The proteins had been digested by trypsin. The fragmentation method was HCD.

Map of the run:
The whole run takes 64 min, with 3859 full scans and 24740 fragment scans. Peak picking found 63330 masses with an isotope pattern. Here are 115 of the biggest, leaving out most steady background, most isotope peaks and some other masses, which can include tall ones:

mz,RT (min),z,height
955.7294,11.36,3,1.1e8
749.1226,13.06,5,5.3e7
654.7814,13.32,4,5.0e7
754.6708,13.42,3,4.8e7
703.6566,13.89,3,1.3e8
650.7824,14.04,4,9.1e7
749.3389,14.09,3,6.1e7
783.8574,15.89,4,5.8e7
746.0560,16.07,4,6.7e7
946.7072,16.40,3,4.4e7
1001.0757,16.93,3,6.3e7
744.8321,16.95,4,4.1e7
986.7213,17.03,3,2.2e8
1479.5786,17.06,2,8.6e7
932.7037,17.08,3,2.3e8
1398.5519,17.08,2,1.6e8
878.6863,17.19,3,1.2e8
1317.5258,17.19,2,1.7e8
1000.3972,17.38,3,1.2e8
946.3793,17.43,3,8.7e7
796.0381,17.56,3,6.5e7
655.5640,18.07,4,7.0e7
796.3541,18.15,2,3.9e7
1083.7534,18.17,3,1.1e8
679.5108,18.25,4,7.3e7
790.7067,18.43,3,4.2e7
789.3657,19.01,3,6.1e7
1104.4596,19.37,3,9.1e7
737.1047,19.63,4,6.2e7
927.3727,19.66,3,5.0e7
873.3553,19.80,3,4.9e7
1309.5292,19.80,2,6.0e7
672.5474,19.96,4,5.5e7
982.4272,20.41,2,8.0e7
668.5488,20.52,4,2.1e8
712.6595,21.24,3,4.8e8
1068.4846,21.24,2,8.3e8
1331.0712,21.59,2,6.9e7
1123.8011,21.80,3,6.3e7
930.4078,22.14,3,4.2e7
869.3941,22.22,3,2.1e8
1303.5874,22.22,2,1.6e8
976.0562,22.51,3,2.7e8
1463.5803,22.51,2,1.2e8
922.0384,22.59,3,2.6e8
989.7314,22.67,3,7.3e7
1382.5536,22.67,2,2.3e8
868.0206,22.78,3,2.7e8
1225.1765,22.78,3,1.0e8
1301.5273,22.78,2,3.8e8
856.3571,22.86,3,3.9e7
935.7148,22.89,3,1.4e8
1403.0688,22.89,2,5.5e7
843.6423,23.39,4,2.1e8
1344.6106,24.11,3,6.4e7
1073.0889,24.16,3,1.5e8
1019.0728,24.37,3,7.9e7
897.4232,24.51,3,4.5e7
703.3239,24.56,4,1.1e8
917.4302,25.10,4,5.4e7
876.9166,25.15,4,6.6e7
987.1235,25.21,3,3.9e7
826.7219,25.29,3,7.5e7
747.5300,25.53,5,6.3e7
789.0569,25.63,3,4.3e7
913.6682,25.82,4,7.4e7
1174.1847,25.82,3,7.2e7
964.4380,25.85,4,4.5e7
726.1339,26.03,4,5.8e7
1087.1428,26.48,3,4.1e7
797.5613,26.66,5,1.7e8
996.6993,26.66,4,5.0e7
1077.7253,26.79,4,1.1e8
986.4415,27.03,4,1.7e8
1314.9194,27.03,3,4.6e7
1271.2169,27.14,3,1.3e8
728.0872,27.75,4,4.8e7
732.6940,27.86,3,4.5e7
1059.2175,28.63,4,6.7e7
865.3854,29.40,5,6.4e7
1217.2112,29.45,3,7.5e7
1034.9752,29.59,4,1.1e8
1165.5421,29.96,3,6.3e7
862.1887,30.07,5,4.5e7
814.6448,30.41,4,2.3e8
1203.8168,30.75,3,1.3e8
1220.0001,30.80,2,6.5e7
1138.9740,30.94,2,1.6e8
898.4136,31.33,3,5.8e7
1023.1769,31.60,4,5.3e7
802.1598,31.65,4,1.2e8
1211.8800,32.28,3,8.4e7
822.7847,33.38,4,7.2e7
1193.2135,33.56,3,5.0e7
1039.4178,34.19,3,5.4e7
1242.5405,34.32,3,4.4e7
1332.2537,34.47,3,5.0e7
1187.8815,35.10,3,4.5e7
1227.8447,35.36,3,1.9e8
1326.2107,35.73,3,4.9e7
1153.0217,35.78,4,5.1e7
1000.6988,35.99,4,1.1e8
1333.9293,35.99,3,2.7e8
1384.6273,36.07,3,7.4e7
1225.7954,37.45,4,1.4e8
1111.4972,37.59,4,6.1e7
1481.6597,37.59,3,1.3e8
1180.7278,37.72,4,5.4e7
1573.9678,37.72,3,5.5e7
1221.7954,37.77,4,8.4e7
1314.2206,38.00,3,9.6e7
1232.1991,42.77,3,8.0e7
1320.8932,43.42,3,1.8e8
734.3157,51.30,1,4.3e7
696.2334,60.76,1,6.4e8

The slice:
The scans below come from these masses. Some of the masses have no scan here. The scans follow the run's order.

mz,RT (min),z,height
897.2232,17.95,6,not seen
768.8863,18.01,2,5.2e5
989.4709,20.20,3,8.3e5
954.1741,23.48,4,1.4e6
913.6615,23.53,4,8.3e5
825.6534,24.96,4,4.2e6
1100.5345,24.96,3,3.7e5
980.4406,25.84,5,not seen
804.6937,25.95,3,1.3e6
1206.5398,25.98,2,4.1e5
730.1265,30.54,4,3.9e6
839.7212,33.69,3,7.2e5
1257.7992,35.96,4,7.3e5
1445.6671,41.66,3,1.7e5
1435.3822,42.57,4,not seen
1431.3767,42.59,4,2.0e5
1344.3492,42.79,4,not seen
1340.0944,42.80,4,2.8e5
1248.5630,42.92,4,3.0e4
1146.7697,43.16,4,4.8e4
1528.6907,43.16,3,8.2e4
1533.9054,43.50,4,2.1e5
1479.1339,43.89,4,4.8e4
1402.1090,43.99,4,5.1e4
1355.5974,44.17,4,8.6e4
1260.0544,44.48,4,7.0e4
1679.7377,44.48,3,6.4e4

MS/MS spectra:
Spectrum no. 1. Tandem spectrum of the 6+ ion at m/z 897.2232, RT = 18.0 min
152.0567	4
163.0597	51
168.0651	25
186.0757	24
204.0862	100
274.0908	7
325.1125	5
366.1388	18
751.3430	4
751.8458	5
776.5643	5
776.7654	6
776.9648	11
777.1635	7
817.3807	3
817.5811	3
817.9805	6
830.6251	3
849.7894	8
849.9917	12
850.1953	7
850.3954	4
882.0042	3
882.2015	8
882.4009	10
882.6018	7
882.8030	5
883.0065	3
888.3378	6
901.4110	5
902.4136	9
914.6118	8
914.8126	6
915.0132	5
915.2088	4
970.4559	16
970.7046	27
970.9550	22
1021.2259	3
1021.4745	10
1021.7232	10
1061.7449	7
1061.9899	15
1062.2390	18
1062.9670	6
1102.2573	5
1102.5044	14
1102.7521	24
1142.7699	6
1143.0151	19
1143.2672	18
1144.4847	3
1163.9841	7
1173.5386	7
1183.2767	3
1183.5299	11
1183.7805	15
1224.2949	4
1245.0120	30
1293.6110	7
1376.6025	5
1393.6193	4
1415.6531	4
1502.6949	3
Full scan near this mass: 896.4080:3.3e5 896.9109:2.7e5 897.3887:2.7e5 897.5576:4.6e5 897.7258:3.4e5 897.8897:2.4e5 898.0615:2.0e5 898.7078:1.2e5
Fragment annotation: nothing assigned
Candidate peptides: unassigned

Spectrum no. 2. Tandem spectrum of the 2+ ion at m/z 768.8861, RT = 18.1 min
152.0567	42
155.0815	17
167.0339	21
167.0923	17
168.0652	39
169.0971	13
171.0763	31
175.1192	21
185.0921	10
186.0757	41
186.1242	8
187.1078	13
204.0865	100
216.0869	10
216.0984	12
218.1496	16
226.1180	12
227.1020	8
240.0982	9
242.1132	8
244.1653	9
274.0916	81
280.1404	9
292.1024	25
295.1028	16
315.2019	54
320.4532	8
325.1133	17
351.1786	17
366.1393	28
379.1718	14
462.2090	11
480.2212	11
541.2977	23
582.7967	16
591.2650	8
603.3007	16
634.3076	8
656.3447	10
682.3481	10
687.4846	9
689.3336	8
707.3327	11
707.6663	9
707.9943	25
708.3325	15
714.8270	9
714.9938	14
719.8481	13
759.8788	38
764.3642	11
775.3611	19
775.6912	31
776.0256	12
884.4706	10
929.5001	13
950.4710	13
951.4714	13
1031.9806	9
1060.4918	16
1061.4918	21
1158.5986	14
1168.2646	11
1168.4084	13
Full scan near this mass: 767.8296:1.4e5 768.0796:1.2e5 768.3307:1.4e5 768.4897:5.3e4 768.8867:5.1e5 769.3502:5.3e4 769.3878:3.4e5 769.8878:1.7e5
Fragment annotation: {"218.1496": "y2 +AK", "315.2019": "y3 +P", "541.2977": "y5 +PE", "929.5001": "y9", "1158.5986": "y11 +TQ", "185.0921": "b2 +PS", "242.1132": "b3 +G", "379.1718": "b4 +H", "480.2212": "b5 +T", "462.2090": "b5-H2O", "351.1786": "a4", "759.8788": "p-H2O²⁺"}
Candidate peptides:
1. PSGHTQSVTTPEPAK (0.99)

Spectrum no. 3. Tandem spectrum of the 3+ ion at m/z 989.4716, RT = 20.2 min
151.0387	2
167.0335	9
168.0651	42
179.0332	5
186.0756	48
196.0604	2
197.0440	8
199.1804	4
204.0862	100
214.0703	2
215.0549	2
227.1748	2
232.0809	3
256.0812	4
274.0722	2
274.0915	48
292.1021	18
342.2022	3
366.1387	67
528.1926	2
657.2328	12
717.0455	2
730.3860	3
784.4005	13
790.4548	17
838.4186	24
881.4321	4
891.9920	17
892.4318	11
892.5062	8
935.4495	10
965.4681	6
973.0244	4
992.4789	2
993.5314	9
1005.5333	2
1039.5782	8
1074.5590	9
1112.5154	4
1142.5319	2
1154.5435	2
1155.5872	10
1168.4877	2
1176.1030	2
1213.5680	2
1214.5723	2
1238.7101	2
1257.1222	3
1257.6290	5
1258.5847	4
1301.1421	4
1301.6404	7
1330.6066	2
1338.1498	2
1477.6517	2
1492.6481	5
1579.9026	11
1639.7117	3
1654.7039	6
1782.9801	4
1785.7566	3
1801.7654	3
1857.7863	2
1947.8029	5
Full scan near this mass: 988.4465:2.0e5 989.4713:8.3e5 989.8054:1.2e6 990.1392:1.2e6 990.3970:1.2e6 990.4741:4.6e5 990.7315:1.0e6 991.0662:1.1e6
Fragment annotation: nothing assigned
Candidate peptides: no peptide assigned

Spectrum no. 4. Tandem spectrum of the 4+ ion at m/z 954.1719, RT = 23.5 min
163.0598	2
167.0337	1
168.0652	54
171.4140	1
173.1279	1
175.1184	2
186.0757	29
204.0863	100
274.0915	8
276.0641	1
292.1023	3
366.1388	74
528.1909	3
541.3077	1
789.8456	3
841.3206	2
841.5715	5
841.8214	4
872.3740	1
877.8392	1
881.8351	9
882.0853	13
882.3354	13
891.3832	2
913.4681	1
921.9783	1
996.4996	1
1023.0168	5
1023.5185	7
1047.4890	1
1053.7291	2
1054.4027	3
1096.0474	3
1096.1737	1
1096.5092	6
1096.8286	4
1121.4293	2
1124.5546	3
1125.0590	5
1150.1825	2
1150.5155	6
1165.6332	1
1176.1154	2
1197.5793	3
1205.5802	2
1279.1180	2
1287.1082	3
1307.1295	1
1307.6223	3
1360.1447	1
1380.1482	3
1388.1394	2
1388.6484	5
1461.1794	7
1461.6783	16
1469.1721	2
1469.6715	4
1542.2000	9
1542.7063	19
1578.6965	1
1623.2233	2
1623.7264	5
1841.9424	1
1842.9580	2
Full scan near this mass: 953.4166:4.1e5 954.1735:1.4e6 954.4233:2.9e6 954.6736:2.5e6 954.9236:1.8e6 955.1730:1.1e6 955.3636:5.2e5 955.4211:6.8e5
Fragment annotation: nothing assigned
Candidate peptides: unidentified

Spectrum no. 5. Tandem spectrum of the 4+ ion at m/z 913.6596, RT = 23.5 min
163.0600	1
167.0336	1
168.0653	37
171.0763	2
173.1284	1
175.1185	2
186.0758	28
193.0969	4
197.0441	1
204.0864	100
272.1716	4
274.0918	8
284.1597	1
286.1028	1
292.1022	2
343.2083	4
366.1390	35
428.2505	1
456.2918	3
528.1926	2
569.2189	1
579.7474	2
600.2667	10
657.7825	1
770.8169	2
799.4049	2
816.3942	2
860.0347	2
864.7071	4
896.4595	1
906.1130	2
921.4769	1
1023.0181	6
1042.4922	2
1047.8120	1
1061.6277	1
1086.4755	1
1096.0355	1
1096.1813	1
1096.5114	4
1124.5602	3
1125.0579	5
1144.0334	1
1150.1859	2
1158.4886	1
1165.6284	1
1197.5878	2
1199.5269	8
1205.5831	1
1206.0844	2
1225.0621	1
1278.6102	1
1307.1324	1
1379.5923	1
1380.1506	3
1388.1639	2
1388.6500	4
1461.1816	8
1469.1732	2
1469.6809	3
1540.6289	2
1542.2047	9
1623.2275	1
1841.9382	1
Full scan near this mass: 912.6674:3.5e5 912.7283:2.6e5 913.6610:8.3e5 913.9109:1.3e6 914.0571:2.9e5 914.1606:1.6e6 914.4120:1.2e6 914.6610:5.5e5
Fragment annotation: nothing assigned
Candidate peptides: not identified

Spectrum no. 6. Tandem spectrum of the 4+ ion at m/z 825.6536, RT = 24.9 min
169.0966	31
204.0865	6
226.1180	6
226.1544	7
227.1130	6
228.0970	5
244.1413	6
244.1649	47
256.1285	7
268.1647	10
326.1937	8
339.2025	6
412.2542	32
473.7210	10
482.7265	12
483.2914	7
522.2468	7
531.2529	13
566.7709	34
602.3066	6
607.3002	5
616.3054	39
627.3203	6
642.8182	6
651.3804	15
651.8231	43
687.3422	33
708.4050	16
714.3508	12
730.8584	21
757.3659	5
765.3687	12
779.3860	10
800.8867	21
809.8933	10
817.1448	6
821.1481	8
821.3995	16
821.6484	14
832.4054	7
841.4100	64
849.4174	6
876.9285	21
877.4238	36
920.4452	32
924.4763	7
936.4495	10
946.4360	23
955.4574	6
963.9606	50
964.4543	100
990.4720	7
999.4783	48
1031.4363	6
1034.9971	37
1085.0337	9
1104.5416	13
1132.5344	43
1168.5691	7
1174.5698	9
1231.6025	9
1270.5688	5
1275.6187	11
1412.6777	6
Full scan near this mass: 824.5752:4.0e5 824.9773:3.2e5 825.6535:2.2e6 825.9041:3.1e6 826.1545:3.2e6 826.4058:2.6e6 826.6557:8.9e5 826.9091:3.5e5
Fragment annotation: {"244.1649": "y2 +PK", "412.2542": "y4 +PA", "483.2914": "y5 +A", "651.3804": "y7 +PA", "326.1937": "y7²⁺", "708.4050": "y8 +G", "924.4763": "y10 +SE", "1174.5698": "y12 +SY", "1275.6187": "y13 +T", "1412.6777": "y14 +H", "757.3659": "y15²⁺ +T", "841.4100": "y17²⁺ +PA", "876.9285": "y18²⁺ +A", "920.4452": "y19²⁺ +S", "963.9606": "y20²⁺ +S", "999.4783": "y21²⁺ +A", "1034.9971": "y22²⁺ +A", "1168.5691": "y25²⁺ +PAV", "779.3860": "y25³⁺", "244.1413": "b2 +SR", "627.3203": "b6", "714.3508": "b7 +S", "964.4543": "b9 +YS", "482.7265": "b9²⁺", "531.2529": "b10²⁺ +P", "1132.5344": "b11 +A", "566.7709": "b11²⁺", "1231.6025": "b12 +V", "616.3054": "b12²⁺", "651.8231": "b13²⁺ +A", "687.3422": "b14²⁺ +A", "730.8584": "b15²⁺ +S", "809.8933": "b17²⁺ +SA", "226.1544": "y2-H2O", "832.4054": "y17-H2O²⁺", "990.4720": "y21-H2O²⁺", "227.1130": "b2-NH3", "946.4360": "b9-H2O", "473.7210": "b9-H2O²⁺", "522.2468": "b10-H2O²⁺", "607.3002": "b12-H2O²⁺", "642.8182": "b13-H2O²⁺", "765.3687": "b16-H2O²⁺", "800.8867": "b17-H2O²⁺", "849.4174": "b18-H2O²⁺", "936.4495": "a9", "1104.5416": "a11", "821.1481": "p-H2O⁴⁺", "821.3995": "p-NH3⁴⁺", "169.0966": "int PA", "226.1180": "int PQ", "256.1285": "int SPA", "268.1647": "int PAV", "339.2025": "int PAVA", "821.6484": "p-NH3⁴⁺ iso1", "877.4238": "y18²⁺ iso1"}
Candidate peptides:
1. SRPQASSYSPAVAASSAPATHTSYSEGPAAPAPK (0.99)

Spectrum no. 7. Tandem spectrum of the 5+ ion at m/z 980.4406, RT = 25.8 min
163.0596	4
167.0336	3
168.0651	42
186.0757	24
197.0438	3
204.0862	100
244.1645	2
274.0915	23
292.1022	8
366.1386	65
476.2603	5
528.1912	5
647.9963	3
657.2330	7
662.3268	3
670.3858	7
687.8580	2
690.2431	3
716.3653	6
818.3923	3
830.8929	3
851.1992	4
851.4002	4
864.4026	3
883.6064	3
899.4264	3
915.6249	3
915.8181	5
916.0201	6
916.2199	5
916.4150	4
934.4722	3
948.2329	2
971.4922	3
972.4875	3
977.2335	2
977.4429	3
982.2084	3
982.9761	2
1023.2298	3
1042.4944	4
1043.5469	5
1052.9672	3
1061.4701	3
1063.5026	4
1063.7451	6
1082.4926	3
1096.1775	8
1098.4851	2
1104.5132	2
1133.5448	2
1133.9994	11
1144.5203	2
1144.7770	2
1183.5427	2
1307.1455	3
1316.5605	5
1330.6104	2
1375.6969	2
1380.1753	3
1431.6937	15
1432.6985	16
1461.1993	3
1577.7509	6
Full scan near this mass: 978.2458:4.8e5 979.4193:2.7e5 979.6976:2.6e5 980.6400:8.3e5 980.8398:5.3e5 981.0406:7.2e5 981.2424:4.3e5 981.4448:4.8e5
Fragment annotation: nothing assigned
Candidate peptides: unidentified

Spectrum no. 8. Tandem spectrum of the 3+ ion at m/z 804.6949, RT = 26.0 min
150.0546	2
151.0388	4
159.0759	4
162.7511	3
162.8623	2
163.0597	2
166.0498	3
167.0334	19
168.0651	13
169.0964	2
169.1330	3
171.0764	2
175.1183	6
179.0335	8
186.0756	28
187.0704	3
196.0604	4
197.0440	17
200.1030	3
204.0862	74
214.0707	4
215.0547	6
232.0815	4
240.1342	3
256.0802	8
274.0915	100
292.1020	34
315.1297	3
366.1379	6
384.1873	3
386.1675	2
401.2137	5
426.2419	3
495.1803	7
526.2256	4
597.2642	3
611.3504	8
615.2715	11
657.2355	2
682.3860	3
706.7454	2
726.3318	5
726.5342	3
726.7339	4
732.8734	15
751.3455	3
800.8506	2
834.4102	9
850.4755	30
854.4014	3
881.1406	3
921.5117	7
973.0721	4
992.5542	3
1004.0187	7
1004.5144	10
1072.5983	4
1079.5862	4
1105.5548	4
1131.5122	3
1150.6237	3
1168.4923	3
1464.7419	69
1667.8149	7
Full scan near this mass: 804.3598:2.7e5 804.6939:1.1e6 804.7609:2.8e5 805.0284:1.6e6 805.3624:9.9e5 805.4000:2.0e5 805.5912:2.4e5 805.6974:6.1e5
Fragment annotation: {"175.1183": "y1 +R", "401.2137": "y3 +PE", "611.3504": "y5 +PL", "682.3860": "y6 +A", "850.4755": "y8 +PA", "921.5117": "y9 +A", "992.5542": "y10 +A", "1079.5862": "y11 +S", "1150.6237": "y12 +A", "187.0704": "b2 +DA", "315.1297": "b3 +Q", "386.1675": "b4 +A", "615.2715": "b7 +SAA", "854.4014": "b10 +PAA", "384.1873": "y3-NH3", "526.2256": "b6-H2O", "597.2642": "b7-H2O", "159.0759": "a2", "168.0651": "oxonium HexNAc-2H2O", "186.0756": "oxonium HexNAc-H2O", "204.0862": "oxonium HexNAc", "274.0915": "oxonium NeuAc-H2O", "292.1020": "oxonium NeuAc", "366.1379": "oxonium HexHexNAc", "657.2355": "oxonium HexHexNAcNeuAc", "732.8734": "Y0²⁺", "834.4102": "Y1²⁺", "1464.7419": "Y0", "1667.8149": "Y1", "169.0964": "int AP", "200.1030": "int AQ", "240.1342": "int AAP"}
Candidate peptides:
1. DAQAS[+947.3230]AAPAAPLPER (0.90)

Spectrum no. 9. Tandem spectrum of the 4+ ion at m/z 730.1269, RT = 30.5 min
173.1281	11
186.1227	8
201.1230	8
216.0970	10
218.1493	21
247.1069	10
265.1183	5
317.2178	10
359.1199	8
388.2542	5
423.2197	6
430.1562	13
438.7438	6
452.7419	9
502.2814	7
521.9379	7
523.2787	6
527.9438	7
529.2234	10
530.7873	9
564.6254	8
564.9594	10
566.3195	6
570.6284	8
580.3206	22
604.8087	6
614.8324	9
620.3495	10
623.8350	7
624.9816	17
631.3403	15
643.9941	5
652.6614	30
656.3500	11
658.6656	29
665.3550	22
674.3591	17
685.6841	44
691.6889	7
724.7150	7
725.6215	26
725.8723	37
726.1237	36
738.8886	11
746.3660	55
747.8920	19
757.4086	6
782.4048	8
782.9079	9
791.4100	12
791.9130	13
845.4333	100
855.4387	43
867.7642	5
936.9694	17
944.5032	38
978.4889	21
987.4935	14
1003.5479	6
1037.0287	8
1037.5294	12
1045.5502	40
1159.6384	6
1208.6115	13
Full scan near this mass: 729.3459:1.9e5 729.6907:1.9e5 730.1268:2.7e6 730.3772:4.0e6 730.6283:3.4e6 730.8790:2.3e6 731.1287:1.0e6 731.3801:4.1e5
Fragment annotation: {"218.1493": "y2 +AK", "317.2178": "y3 +V", "388.2542": "y4 +A", "631.3403": "y6 +EN", "746.3660": "y7 +D", "845.4333": "y8 +V", "423.2197": "y8²⁺", "944.5032": "y9 +V", "1045.5502": "y10 +T", "523.2787": "y10²⁺", "1208.6115": "y11 +Y", "604.8087": "y11²⁺", "620.3495": "b6", "757.4086": "b7 +H", "452.7419": "b8²⁺ +F", "1003.5479": "b9 +V", "502.2814": "b9²⁺", "530.7873": "b10²⁺ +G", "1159.6384": "b11 +V", "580.3206": "b11²⁺", "623.8350": "b12²⁺ +S", "674.3591": "b13²⁺ +T", "747.8920": "b14²⁺ +F", "791.4100": "b15²⁺ +S", "527.9438": "b15³⁺", "855.4387": "b16²⁺ +Q", "570.6284": "b16³⁺", "936.9694": "b17²⁺ +Y", "624.9816": "b17³⁺", "987.4935": "b18²⁺ +T", "658.6656": "b18³⁺", "1037.0287": "b19²⁺ +V", "691.6889": "b19³⁺", "724.7150": "b20³⁺ +V", "867.7642": "b24³⁺", "201.1230": "y2-NH3", "614.8324": "b12-H2O²⁺", "665.3550": "b13-H2O²⁺", "738.8886": "b14-H2O²⁺", "782.4048": "b15-H2O²⁺", "978.4889": "b18-H2O²⁺", "725.6215": "p-H2O⁴⁺", "725.8723": "p-NH3⁴⁺", "186.1227": "int GK", "216.0970": "int SQ", "247.1069": "int YT-H2O", "265.1183": "int YT", "359.1199": "int DEN", "430.1562": "int DENA", "726.1237": "p-NH3⁴⁺ iso1", "782.9079": "b15-H2O²⁺ iso1", "791.9130": "b15²⁺ iso1", "1037.5294": "b19²⁺ iso1"}
Candidate peptides:
1. SGKPIHHFVGVSTFSQYTVVDENAVAK (0.99)

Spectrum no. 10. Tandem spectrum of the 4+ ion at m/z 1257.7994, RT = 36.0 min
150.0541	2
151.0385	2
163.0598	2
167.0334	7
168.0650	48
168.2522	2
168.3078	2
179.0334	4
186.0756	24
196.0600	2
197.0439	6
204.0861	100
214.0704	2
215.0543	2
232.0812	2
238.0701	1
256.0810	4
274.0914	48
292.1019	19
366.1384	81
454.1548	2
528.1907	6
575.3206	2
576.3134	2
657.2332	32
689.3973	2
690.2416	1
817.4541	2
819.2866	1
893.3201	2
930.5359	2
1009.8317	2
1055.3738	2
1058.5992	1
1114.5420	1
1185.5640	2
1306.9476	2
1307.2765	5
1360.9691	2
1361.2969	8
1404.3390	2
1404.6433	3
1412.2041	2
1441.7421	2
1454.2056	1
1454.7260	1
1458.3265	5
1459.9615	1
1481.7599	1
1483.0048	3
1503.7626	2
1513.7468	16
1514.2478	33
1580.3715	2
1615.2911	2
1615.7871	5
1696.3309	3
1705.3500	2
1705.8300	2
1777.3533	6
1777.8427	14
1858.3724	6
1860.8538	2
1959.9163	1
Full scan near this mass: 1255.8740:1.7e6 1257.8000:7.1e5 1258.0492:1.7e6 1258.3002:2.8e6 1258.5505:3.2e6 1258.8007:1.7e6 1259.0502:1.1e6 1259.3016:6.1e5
Fragment annotation: {"575.3206": "y6", "576.3134": "b5", "689.3973": "b6 +L", "817.4541": "b7 +Q", "930.5359": "b8 +L", "1058.5992": "b9 +Q", "168.0650": "oxonium HexNAc-2H2O", "186.0756": "oxonium HexNAc-H2O", "204.0861": "oxonium HexNAc", "274.0914": "oxonium NeuAc-H2O", "292.1019": "oxonium NeuAc", "366.1384": "oxonium HexHexNAc", "528.1907": "oxonium Hex2HexNAc", "657.2332": "oxonium HexHexNAcNeuAc", "1412.2041": "Y0²⁺", "1513.7468": "Y1²⁺", "1615.2911": "Y2²⁺", "1696.3309": "Y3²⁺", "1777.3533": "Y4²⁺", "1858.3724": "Y5²⁺", "1514.2478": "Y1²⁺ iso1", "1615.7871": "Y2²⁺ iso1", "1777.8427": "Y4²⁺ iso1"}
Candidate peptides:
1. LEPVHLQLQC[+57.0215]M[+15.9949]SQEQLAQVAAN[+2204.7724]ATK (0.90)

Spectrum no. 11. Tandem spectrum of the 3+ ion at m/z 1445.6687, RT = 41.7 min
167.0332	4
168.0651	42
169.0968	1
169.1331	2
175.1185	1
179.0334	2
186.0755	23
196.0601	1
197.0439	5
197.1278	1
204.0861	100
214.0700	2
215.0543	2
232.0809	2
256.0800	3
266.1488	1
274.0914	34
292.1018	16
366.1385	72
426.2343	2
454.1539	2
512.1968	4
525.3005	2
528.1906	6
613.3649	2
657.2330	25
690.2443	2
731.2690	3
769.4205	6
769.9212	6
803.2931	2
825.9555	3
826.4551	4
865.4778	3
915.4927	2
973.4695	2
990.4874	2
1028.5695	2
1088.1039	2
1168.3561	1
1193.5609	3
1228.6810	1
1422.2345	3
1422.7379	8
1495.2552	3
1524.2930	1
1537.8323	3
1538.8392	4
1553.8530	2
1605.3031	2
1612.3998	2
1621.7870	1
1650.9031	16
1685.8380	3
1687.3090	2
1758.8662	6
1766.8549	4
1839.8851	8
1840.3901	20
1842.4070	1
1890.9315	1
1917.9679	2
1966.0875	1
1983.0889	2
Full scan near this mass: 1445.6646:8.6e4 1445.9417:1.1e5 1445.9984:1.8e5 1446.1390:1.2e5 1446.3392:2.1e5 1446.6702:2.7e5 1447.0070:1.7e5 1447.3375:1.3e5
Fragment annotation: {"175.1185": "y1 +R", "613.3649": "y5", "915.4927": "y8 +TNS", "1028.5695": "y9 +L", "1228.6810": "y11 +TV", "1553.8530": "y14 +PEV", "1650.9031": "y15 +P", "825.9555": "y15²⁺", "1088.1039": "y20²⁺", "990.4874": "b9", "973.4695": "b9-NH3", "168.0651": "oxonium HexNAc-2H2O", "186.0755": "oxonium HexNAc-H2O", "204.0861": "oxonium HexNAc", "274.0914": "oxonium NeuAc-H2O", "292.1018": "oxonium NeuAc", "366.1385": "oxonium HexHexNAc", "512.1968": "oxonium HexHexNAcFuc", "528.1906": "oxonium Hex2HexNAc", "657.2330": "oxonium HexHexNAcNeuAc", "1422.2345": "Y1²⁺", "1495.2552": "Y1+Fuc²⁺", "1685.8380": "Y4²⁺", "1766.8549": "Y5²⁺", "169.1331": "int VP-CO", "197.1278": "int VP", "426.2343": "int PITN", "525.3005": "int PITNV", "826.4551": "y15²⁺ iso1", "1422.7379": "Y1²⁺ iso1"}
Candidate peptides:
1. SN[+1694.6027]YTPITNVPPEVTVLTNSPVELR (0.90)

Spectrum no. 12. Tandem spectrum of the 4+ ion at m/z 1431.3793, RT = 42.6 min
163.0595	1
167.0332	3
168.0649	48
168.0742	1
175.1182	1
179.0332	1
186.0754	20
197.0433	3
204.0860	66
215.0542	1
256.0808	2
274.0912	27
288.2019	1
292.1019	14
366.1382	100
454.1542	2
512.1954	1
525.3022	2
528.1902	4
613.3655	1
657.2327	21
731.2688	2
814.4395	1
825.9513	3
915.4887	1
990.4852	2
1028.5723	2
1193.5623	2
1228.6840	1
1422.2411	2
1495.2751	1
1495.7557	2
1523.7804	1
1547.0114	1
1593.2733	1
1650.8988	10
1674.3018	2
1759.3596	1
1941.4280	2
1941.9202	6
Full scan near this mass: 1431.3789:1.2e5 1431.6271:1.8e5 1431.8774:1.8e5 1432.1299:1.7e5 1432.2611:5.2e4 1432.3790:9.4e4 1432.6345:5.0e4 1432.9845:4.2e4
Fragment annotation: {"175.1182": "y1 +R", "288.2019": "y2 +L", "613.3655": "y5 +PVE", "814.4395": "y7 +NS", "915.4887": "y8 +T", "1028.5723": "y9 +L", "1228.6840": "y11 +TV", "1650.8988": "y15", "825.9513": "y15²⁺", "990.4852": "b9", "168.0649": "oxonium HexNAc-2H2O", "186.0754": "oxonium HexNAc-H2O", "204.0860": "oxonium HexNAc", "274.0912": "oxonium NeuAc-H2O", "292.1019": "oxonium NeuAc", "366.1382": "oxonium HexHexNAc", "512.1954": "oxonium HexHexNAcFuc", "528.1902": "oxonium Hex2HexNAc", "657.2327": "oxonium HexHexNAcNeuAc", "1422.2411": "Y1²⁺", "1523.7804": "Y2²⁺", "525.3022": "int PITNV"}
Candidate peptides:
1. SN[+3081.0947]YTPITNVPPEVTVLTNSPVELR as its M+1 isotope (0.90)

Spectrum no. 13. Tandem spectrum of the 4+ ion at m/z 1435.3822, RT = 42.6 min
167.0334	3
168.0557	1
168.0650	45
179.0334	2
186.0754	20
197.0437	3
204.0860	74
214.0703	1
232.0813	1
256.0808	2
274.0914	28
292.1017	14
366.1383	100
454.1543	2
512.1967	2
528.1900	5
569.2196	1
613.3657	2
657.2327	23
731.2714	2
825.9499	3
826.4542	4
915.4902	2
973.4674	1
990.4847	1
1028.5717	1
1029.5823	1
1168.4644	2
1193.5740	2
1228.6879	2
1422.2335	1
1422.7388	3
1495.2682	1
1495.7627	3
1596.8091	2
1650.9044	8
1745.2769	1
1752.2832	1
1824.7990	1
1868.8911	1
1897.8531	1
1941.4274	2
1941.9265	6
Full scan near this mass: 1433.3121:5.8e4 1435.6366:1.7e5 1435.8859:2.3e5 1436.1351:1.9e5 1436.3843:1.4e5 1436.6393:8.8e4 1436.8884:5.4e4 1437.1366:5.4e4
Fragment annotation: {"613.3657": "y5", "915.4902": "y8 +TNS", "1028.5717": "y9 +L", "1228.6879": "y11 +TV", "1650.9044": "y15", "825.9499": "y15²⁺", "990.4847": "b9", "973.4674": "b9-NH3", "168.0650": "oxonium HexNAc-2H2O", "186.0754": "oxonium HexNAc-H2O", "204.0860": "oxonium HexNAc", "274.0914": "oxonium NeuAc-H2O", "292.1017": "oxonium NeuAc", "366.1383": "oxonium HexHexNAc", "512.1967": "oxonium HexHexNAcFuc", "528.1900": "oxonium Hex2HexNAc", "657.2327": "oxonium HexHexNAcNeuAc", "1422.2335": "Y1²⁺", "1495.2682": "Y1+Fuc²⁺", "1596.8091": "Y2+Fuc²⁺", "826.4542": "y15²⁺ iso1", "1029.5823": "y9 iso1", "1422.7388": "Y1²⁺ iso1", "1495.7627": "Y1+Fuc²⁺ iso1"}
Candidate peptides:
1. SNYTPITNVPPEVTVLTNSPVELR with an N-glycan of about 3098 Da, composition not settled (0.90)

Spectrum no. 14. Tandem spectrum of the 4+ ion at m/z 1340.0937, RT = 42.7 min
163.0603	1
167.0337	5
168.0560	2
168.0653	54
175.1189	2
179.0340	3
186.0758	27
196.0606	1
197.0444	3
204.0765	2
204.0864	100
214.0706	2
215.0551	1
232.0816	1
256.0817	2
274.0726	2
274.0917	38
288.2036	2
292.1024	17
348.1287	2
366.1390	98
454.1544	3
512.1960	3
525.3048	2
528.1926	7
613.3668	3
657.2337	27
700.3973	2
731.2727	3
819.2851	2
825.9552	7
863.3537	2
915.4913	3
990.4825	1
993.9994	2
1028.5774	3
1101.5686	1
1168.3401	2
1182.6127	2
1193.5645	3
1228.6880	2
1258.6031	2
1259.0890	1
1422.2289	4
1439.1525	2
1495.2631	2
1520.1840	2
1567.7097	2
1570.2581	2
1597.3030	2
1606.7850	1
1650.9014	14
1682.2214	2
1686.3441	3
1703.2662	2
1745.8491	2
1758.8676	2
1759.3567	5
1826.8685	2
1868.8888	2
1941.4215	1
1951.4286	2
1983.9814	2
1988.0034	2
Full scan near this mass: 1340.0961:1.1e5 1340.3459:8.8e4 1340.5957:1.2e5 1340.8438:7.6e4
Fragment annotation: {"175.1189": "y1 +R", "288.2036": "y2 +L", "613.3668": "y5 +PVE", "700.3973": "y6 +S", "915.4913": "y8 +TN", "1028.5774": "y9 +L", "1228.6880": "y11 +TV", "1650.9014": "y15", "825.9552": "y15²⁺", "990.4825": "b9", "168.0653": "oxonium HexNAc-2H2O", "186.0758": "oxonium HexNAc-H2O", "204.0864": "oxonium HexNAc", "274.0917": "oxonium NeuAc-H2O", "292.1024": "oxonium NeuAc", "366.1390": "oxonium HexHexNAc", "512.1960": "oxonium HexHexNAcFuc", "528.1926": "oxonium Hex2HexNAc", "657.2337": "oxonium HexHexNAcNeuAc", "1422.2289": "Y1²⁺", "1495.2631": "Y1+Fuc²⁺", "525.3048": "int PITNV"}
Candidate peptides:
1. SN[+2715.9626]YTPITNVPPEVTVLTNSPVELR as its M+1 isotope (0.90)

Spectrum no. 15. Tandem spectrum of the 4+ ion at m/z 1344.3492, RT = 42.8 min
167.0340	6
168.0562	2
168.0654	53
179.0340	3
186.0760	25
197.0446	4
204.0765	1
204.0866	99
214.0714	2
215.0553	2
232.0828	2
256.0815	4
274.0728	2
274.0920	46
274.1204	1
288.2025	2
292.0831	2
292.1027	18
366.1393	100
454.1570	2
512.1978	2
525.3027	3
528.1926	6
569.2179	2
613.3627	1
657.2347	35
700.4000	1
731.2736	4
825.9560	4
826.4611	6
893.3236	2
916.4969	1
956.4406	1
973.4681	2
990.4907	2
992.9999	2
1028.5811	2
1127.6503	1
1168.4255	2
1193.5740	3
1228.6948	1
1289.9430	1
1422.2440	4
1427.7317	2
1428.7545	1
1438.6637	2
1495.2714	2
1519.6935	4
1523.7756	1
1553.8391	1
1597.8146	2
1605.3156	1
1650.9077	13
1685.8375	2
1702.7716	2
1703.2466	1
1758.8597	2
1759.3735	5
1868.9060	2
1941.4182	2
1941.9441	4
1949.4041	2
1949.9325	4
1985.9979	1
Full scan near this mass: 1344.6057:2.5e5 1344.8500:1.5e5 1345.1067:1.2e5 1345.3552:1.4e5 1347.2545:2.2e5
Fragment annotation: {"288.2025": "y2 +LR", "613.3627": "y5 +PVE", "700.4000": "y6 +S", "1028.5811": "y9 +LTN", "1127.6503": "y10 +V", "1228.6948": "y11 +T", "1553.8391": "y14 +PEV", "1650.9077": "y15 +P", "825.9560": "y15²⁺", "990.4907": "b9", "973.4681": "b9-NH3", "168.0654": "oxonium HexNAc-2H2O", "186.0760": "oxonium HexNAc-H2O", "204.0866": "oxonium HexNAc", "274.0920": "oxonium NeuAc-H2O", "292.1027": "oxonium NeuAc", "366.1393": "oxonium HexHexNAc", "512.1978": "oxonium HexHexNAcFuc", "528.1926": "oxonium Hex2HexNAc", "657.2347": "oxonium HexHexNAcNeuAc", "1422.2440": "Y1²⁺", "1495.2714": "Y1+Fuc²⁺", "1523.7756": "Y2²⁺", "1685.8375": "Y4²⁺", "525.3027": "int PITNV", "826.4611": "y15²⁺ iso1"}
Candidate peptides:
1. SNYTPITNVPPEVTVLTNSPVELR with an N-glycan of about 2733 Da, composition not settled, taking the precursor as the M+1 isotope peak (0.90)

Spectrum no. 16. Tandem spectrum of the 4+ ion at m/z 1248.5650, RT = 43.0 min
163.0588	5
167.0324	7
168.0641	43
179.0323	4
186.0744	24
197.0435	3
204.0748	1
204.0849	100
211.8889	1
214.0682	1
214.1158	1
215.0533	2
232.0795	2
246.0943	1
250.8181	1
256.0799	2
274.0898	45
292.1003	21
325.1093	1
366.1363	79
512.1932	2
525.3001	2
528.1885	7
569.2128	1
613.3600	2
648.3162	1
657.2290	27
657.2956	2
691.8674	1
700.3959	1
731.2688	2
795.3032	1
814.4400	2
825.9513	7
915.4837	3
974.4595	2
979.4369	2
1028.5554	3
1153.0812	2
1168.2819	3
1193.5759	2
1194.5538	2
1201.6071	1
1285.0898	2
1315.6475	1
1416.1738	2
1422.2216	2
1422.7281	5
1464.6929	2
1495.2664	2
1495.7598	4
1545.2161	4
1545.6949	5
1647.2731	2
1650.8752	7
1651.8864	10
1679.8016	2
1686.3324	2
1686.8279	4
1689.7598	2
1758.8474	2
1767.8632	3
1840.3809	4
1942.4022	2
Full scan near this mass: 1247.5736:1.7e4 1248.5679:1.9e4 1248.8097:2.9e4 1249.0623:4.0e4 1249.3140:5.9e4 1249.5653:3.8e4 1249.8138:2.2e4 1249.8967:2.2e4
Fragment annotation: {"613.3600": "y5", "700.3959": "y6 +S", "814.4400": "y7 +N", "915.4837": "y8 +T", "1028.5554": "y9 +L", "1650.8752": "y15", "825.9513": "y15²⁺", "1495.7598": "b14-H2O", "168.0641": "oxonium HexNAc-2H2O", "186.0744": "oxonium HexNAc-H2O", "204.0849": "oxonium HexNAc", "274.0898": "oxonium NeuAc-H2O", "292.1003": "oxonium NeuAc", "366.1363": "oxonium HexHexNAc", "512.1932": "oxonium HexHexNAcFuc", "528.1885": "oxonium Hex2HexNAc", "657.2290": "oxonium HexHexNAcNeuAc", "1422.2216": "Y1²⁺", "1495.2664": "Y1+Fuc²⁺", "214.1158": "int NV", "525.3001": "int PITNV", "1422.7281": "Y1²⁺ iso1", "1651.8864": "y15 iso1"}
Candidate peptides:
1. SN[+2350.8304]YTPITNVPPEVTVLTNSPVELR (0.90)

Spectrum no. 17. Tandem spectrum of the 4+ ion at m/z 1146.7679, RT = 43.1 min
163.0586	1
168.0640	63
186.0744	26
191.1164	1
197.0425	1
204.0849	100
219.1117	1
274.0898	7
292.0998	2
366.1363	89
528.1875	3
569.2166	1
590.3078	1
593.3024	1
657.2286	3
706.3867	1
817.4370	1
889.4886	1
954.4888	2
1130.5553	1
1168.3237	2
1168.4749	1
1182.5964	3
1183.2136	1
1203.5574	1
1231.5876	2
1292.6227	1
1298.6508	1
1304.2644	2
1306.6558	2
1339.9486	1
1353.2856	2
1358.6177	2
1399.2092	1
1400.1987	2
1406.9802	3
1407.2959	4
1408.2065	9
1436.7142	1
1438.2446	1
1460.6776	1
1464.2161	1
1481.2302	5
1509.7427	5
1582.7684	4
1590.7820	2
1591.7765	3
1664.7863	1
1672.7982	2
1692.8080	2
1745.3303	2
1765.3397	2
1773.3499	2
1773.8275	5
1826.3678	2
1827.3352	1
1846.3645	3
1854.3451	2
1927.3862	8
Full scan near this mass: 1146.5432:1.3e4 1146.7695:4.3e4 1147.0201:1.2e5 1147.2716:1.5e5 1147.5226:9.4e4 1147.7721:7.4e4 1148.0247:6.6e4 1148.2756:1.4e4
Fragment annotation: {"590.3078": "y5", "817.4370": "y7 +NL", "954.4888": "y8 +H", "1182.5964": "y10 +LD", "219.1117": "b2 +AF", "191.1164": "a2", "168.0640": "oxonium HexNAc-2H2O", "186.0744": "oxonium HexNAc-H2O", "204.0849": "oxonium HexNAc", "366.1363": "oxonium HexHexNAc", "528.1875": "oxonium Hex2HexNAc", "1306.6558": "Y0²⁺", "1408.2065": "Y1²⁺", "1481.2302": "Y1+Fuc²⁺", "1509.7427": "Y2²⁺", "1582.7684": "Y2+Fuc²⁺"}
Candidate peptides:
1. AFENVTDLQWLILDHNLLENSK, glycosylated (about 1972 Da of glycan, composition uncertain) (0.90)

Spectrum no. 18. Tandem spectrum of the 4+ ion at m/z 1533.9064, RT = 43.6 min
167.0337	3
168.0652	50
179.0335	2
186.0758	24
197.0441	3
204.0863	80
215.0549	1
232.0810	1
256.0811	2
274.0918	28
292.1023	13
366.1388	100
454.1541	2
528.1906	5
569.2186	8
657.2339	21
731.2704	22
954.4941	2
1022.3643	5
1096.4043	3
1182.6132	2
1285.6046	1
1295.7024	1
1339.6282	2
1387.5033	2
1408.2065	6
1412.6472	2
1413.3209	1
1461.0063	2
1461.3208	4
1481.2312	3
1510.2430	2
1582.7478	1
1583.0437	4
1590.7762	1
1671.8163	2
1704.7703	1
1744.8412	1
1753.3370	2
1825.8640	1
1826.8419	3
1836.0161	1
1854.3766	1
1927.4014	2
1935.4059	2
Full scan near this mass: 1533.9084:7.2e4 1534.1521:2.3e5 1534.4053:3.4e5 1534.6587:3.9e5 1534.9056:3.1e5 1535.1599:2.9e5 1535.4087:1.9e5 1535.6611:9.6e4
Fragment annotation: nothing assigned
Candidate peptides: none found

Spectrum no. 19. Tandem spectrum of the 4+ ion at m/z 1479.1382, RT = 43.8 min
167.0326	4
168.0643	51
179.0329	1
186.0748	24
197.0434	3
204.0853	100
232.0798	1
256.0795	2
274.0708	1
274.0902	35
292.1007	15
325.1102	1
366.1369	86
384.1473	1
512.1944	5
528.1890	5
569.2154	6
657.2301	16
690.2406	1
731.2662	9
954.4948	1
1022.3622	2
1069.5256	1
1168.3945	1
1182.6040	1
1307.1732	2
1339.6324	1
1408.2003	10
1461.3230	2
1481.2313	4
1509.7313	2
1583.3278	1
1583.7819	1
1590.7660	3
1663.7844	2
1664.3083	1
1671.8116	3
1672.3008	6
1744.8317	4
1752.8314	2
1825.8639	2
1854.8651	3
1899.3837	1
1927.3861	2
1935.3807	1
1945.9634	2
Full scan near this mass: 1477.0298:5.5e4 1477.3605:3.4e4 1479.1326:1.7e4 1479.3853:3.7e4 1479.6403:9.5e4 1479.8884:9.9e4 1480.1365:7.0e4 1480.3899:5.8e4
Fragment annotation: nothing assigned
Candidate peptides: unassigned

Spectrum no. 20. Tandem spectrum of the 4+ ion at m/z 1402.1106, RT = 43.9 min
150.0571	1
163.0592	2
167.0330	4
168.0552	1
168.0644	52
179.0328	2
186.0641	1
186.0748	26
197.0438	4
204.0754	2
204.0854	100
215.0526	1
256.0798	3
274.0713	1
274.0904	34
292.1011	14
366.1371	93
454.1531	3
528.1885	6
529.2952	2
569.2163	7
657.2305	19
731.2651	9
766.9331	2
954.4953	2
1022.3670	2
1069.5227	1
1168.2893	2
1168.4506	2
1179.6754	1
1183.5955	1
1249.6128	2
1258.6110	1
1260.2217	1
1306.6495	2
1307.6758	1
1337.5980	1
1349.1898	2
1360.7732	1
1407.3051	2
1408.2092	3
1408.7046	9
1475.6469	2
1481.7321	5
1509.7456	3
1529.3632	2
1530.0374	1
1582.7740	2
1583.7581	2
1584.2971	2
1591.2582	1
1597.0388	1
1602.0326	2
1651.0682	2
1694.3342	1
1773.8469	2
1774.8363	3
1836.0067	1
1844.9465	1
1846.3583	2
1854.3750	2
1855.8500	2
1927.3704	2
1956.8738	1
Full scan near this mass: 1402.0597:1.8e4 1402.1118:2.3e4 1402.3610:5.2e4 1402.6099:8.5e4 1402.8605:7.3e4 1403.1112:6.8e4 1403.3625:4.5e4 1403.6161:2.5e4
Fragment annotation: nothing assigned
Candidate peptides: unassigned

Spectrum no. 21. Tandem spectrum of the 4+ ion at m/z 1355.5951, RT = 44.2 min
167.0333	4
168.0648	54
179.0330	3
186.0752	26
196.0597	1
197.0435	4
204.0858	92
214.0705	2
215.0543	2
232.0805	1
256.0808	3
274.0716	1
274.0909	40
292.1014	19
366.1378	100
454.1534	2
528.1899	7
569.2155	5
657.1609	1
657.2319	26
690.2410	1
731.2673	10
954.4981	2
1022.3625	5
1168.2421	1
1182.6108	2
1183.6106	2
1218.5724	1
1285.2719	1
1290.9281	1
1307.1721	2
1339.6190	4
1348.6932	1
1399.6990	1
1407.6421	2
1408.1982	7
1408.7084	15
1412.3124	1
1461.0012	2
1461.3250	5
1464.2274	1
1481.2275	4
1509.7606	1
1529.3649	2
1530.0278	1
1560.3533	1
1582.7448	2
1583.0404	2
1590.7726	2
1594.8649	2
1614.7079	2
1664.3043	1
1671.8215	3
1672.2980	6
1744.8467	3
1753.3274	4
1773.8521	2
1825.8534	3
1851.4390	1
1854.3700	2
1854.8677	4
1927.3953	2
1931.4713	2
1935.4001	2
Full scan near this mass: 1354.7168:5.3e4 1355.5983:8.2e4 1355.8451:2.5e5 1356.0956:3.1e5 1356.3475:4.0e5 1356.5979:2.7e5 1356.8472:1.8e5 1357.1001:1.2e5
Fragment annotation: nothing assigned
Candidate peptides: no peptide assigned

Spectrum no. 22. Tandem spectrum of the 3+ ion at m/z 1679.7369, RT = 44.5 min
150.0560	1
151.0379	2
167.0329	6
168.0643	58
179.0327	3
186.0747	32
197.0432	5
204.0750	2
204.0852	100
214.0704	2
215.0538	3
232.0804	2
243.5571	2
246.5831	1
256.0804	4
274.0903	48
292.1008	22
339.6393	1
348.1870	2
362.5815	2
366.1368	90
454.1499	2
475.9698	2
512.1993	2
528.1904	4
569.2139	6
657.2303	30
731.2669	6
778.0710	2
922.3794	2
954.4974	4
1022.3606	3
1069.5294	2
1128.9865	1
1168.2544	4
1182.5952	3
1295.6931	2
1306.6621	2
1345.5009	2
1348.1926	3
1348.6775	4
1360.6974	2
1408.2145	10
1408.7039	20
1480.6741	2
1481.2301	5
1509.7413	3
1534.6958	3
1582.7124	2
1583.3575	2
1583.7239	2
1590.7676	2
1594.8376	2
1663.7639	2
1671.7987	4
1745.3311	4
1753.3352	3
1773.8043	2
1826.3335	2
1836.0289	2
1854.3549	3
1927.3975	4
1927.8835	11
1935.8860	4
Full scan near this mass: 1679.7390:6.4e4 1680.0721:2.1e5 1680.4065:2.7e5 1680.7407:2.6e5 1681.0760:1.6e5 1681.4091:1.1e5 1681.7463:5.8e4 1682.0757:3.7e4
Fragment annotation: {"348.1870": "y3 +NSK", "954.4974": "y8", "1069.5294": "y9 +D", "1182.5952": "y10 +L", "1295.6931": "y11 +I", "1594.8376": "y13 +WL", "1836.0289": "y15 +LQ", "168.0643": "oxonium HexNAc-2H2O", "186.0747": "oxonium HexNAc-H2O", "204.0852": "oxonium HexNAc", "274.0903": "oxonium NeuAc-H2O", "292.1008": "oxonium NeuAc", "366.1368": "oxonium HexHexNAc", "512.1993": "oxonium HexHexNAcFuc", "528.1904": "oxonium Hex2HexNAc", "657.2303": "oxonium HexHexNAcNeuAc", "1306.6621": "Y0²⁺", "1408.2145": "Y1²⁺", "1481.2301": "Y1+Fuc²⁺", "1509.7413": "Y2²⁺", "1590.7676": "Y3²⁺", "1671.7987": "Y4²⁺"}
Candidate peptides:
1. AFEN[+2424.8671]VTDLQWLILDHNLLENSK (0.90)

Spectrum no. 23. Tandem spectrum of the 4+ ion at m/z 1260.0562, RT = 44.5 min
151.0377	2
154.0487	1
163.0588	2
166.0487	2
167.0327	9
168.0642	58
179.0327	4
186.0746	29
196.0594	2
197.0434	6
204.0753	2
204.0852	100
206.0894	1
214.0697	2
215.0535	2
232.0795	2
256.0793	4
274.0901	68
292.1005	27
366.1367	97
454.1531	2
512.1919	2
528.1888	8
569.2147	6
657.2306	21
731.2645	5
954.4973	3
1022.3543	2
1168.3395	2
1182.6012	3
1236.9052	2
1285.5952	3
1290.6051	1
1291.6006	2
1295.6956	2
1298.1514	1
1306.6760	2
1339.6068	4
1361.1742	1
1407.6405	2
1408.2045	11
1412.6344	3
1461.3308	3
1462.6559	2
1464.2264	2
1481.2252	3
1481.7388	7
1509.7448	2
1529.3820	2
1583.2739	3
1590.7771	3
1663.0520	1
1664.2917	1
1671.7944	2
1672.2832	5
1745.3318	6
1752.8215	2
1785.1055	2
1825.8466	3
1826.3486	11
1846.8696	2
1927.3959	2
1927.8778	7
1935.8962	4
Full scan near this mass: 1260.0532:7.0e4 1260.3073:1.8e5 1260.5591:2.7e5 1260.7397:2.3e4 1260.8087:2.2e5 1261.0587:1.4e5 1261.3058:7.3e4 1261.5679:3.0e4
Fragment annotation: nothing assigned
Candidate peptides: no confident match

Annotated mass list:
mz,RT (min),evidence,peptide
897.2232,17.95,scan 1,unlabelled
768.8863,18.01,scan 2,PSGHTQSVTTPEPAK
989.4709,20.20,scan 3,unlabelled
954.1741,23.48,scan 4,unlabelled
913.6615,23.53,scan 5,unlabelled
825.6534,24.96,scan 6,SRPQASSYSPAVAASSAPATHTSYSEGPAAPAPK
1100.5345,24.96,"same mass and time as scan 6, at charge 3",SRPQASSYSPAVAASSAPATHTSYSEGPAAPAPK
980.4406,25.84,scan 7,unlabelled
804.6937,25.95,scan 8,DAQAS[+947.3230]AAPAAPLPER
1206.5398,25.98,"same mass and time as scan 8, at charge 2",DAQAS[+947.3230]AAPAAPLPER
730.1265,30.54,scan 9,SGKPIHHFVGVSTFSQYTVVDENAVAK
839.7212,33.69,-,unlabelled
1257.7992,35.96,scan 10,LEPVHLQLQC[+57.0215]M[+15.9949]SQEQLAQVAAN[+2204.7724]ATK
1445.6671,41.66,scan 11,SN[+1694.6027]YTPITNVPPEVTVLTNSPVELR
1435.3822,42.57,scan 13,"SNYTPITNVPPEVTVLTNSPVELR with an N-glycan of about 3098 Da, composition not settled"
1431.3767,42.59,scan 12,SN[+3081.0947]YTPITNVPPEVTVLTNSPVELR as its M+1 isotope
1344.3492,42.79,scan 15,"SNYTPITNVPPEVTVLTNSPVELR, glycosylated (about 2733 Da of glycan, composition uncertain), taking the precursor as the M+1 isotope peak"
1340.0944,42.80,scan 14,SN[+2715.9626]YTPITNVPPEVTVLTNSPVELR as its M+1 isotope
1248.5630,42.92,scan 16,SN[+2350.8304]YTPITNVPPEVTVLTNSPVELR
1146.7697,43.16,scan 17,"AFENVTDLQWLILDHNLLENSK, glycosylated (about 1972 Da of glycan, composition uncertain)"
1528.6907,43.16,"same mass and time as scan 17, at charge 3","AFENVTDLQWLILDHNLLENSK with an N-glycan of about 1972 Da, composition not settled"
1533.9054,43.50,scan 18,unlabelled
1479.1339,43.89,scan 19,unlabelled
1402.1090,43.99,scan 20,unlabelled
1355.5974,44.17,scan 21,unlabelled
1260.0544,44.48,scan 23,unlabelled
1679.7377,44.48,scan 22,AFEN[+2424.8671]VTDLQWLILDHNLLENSK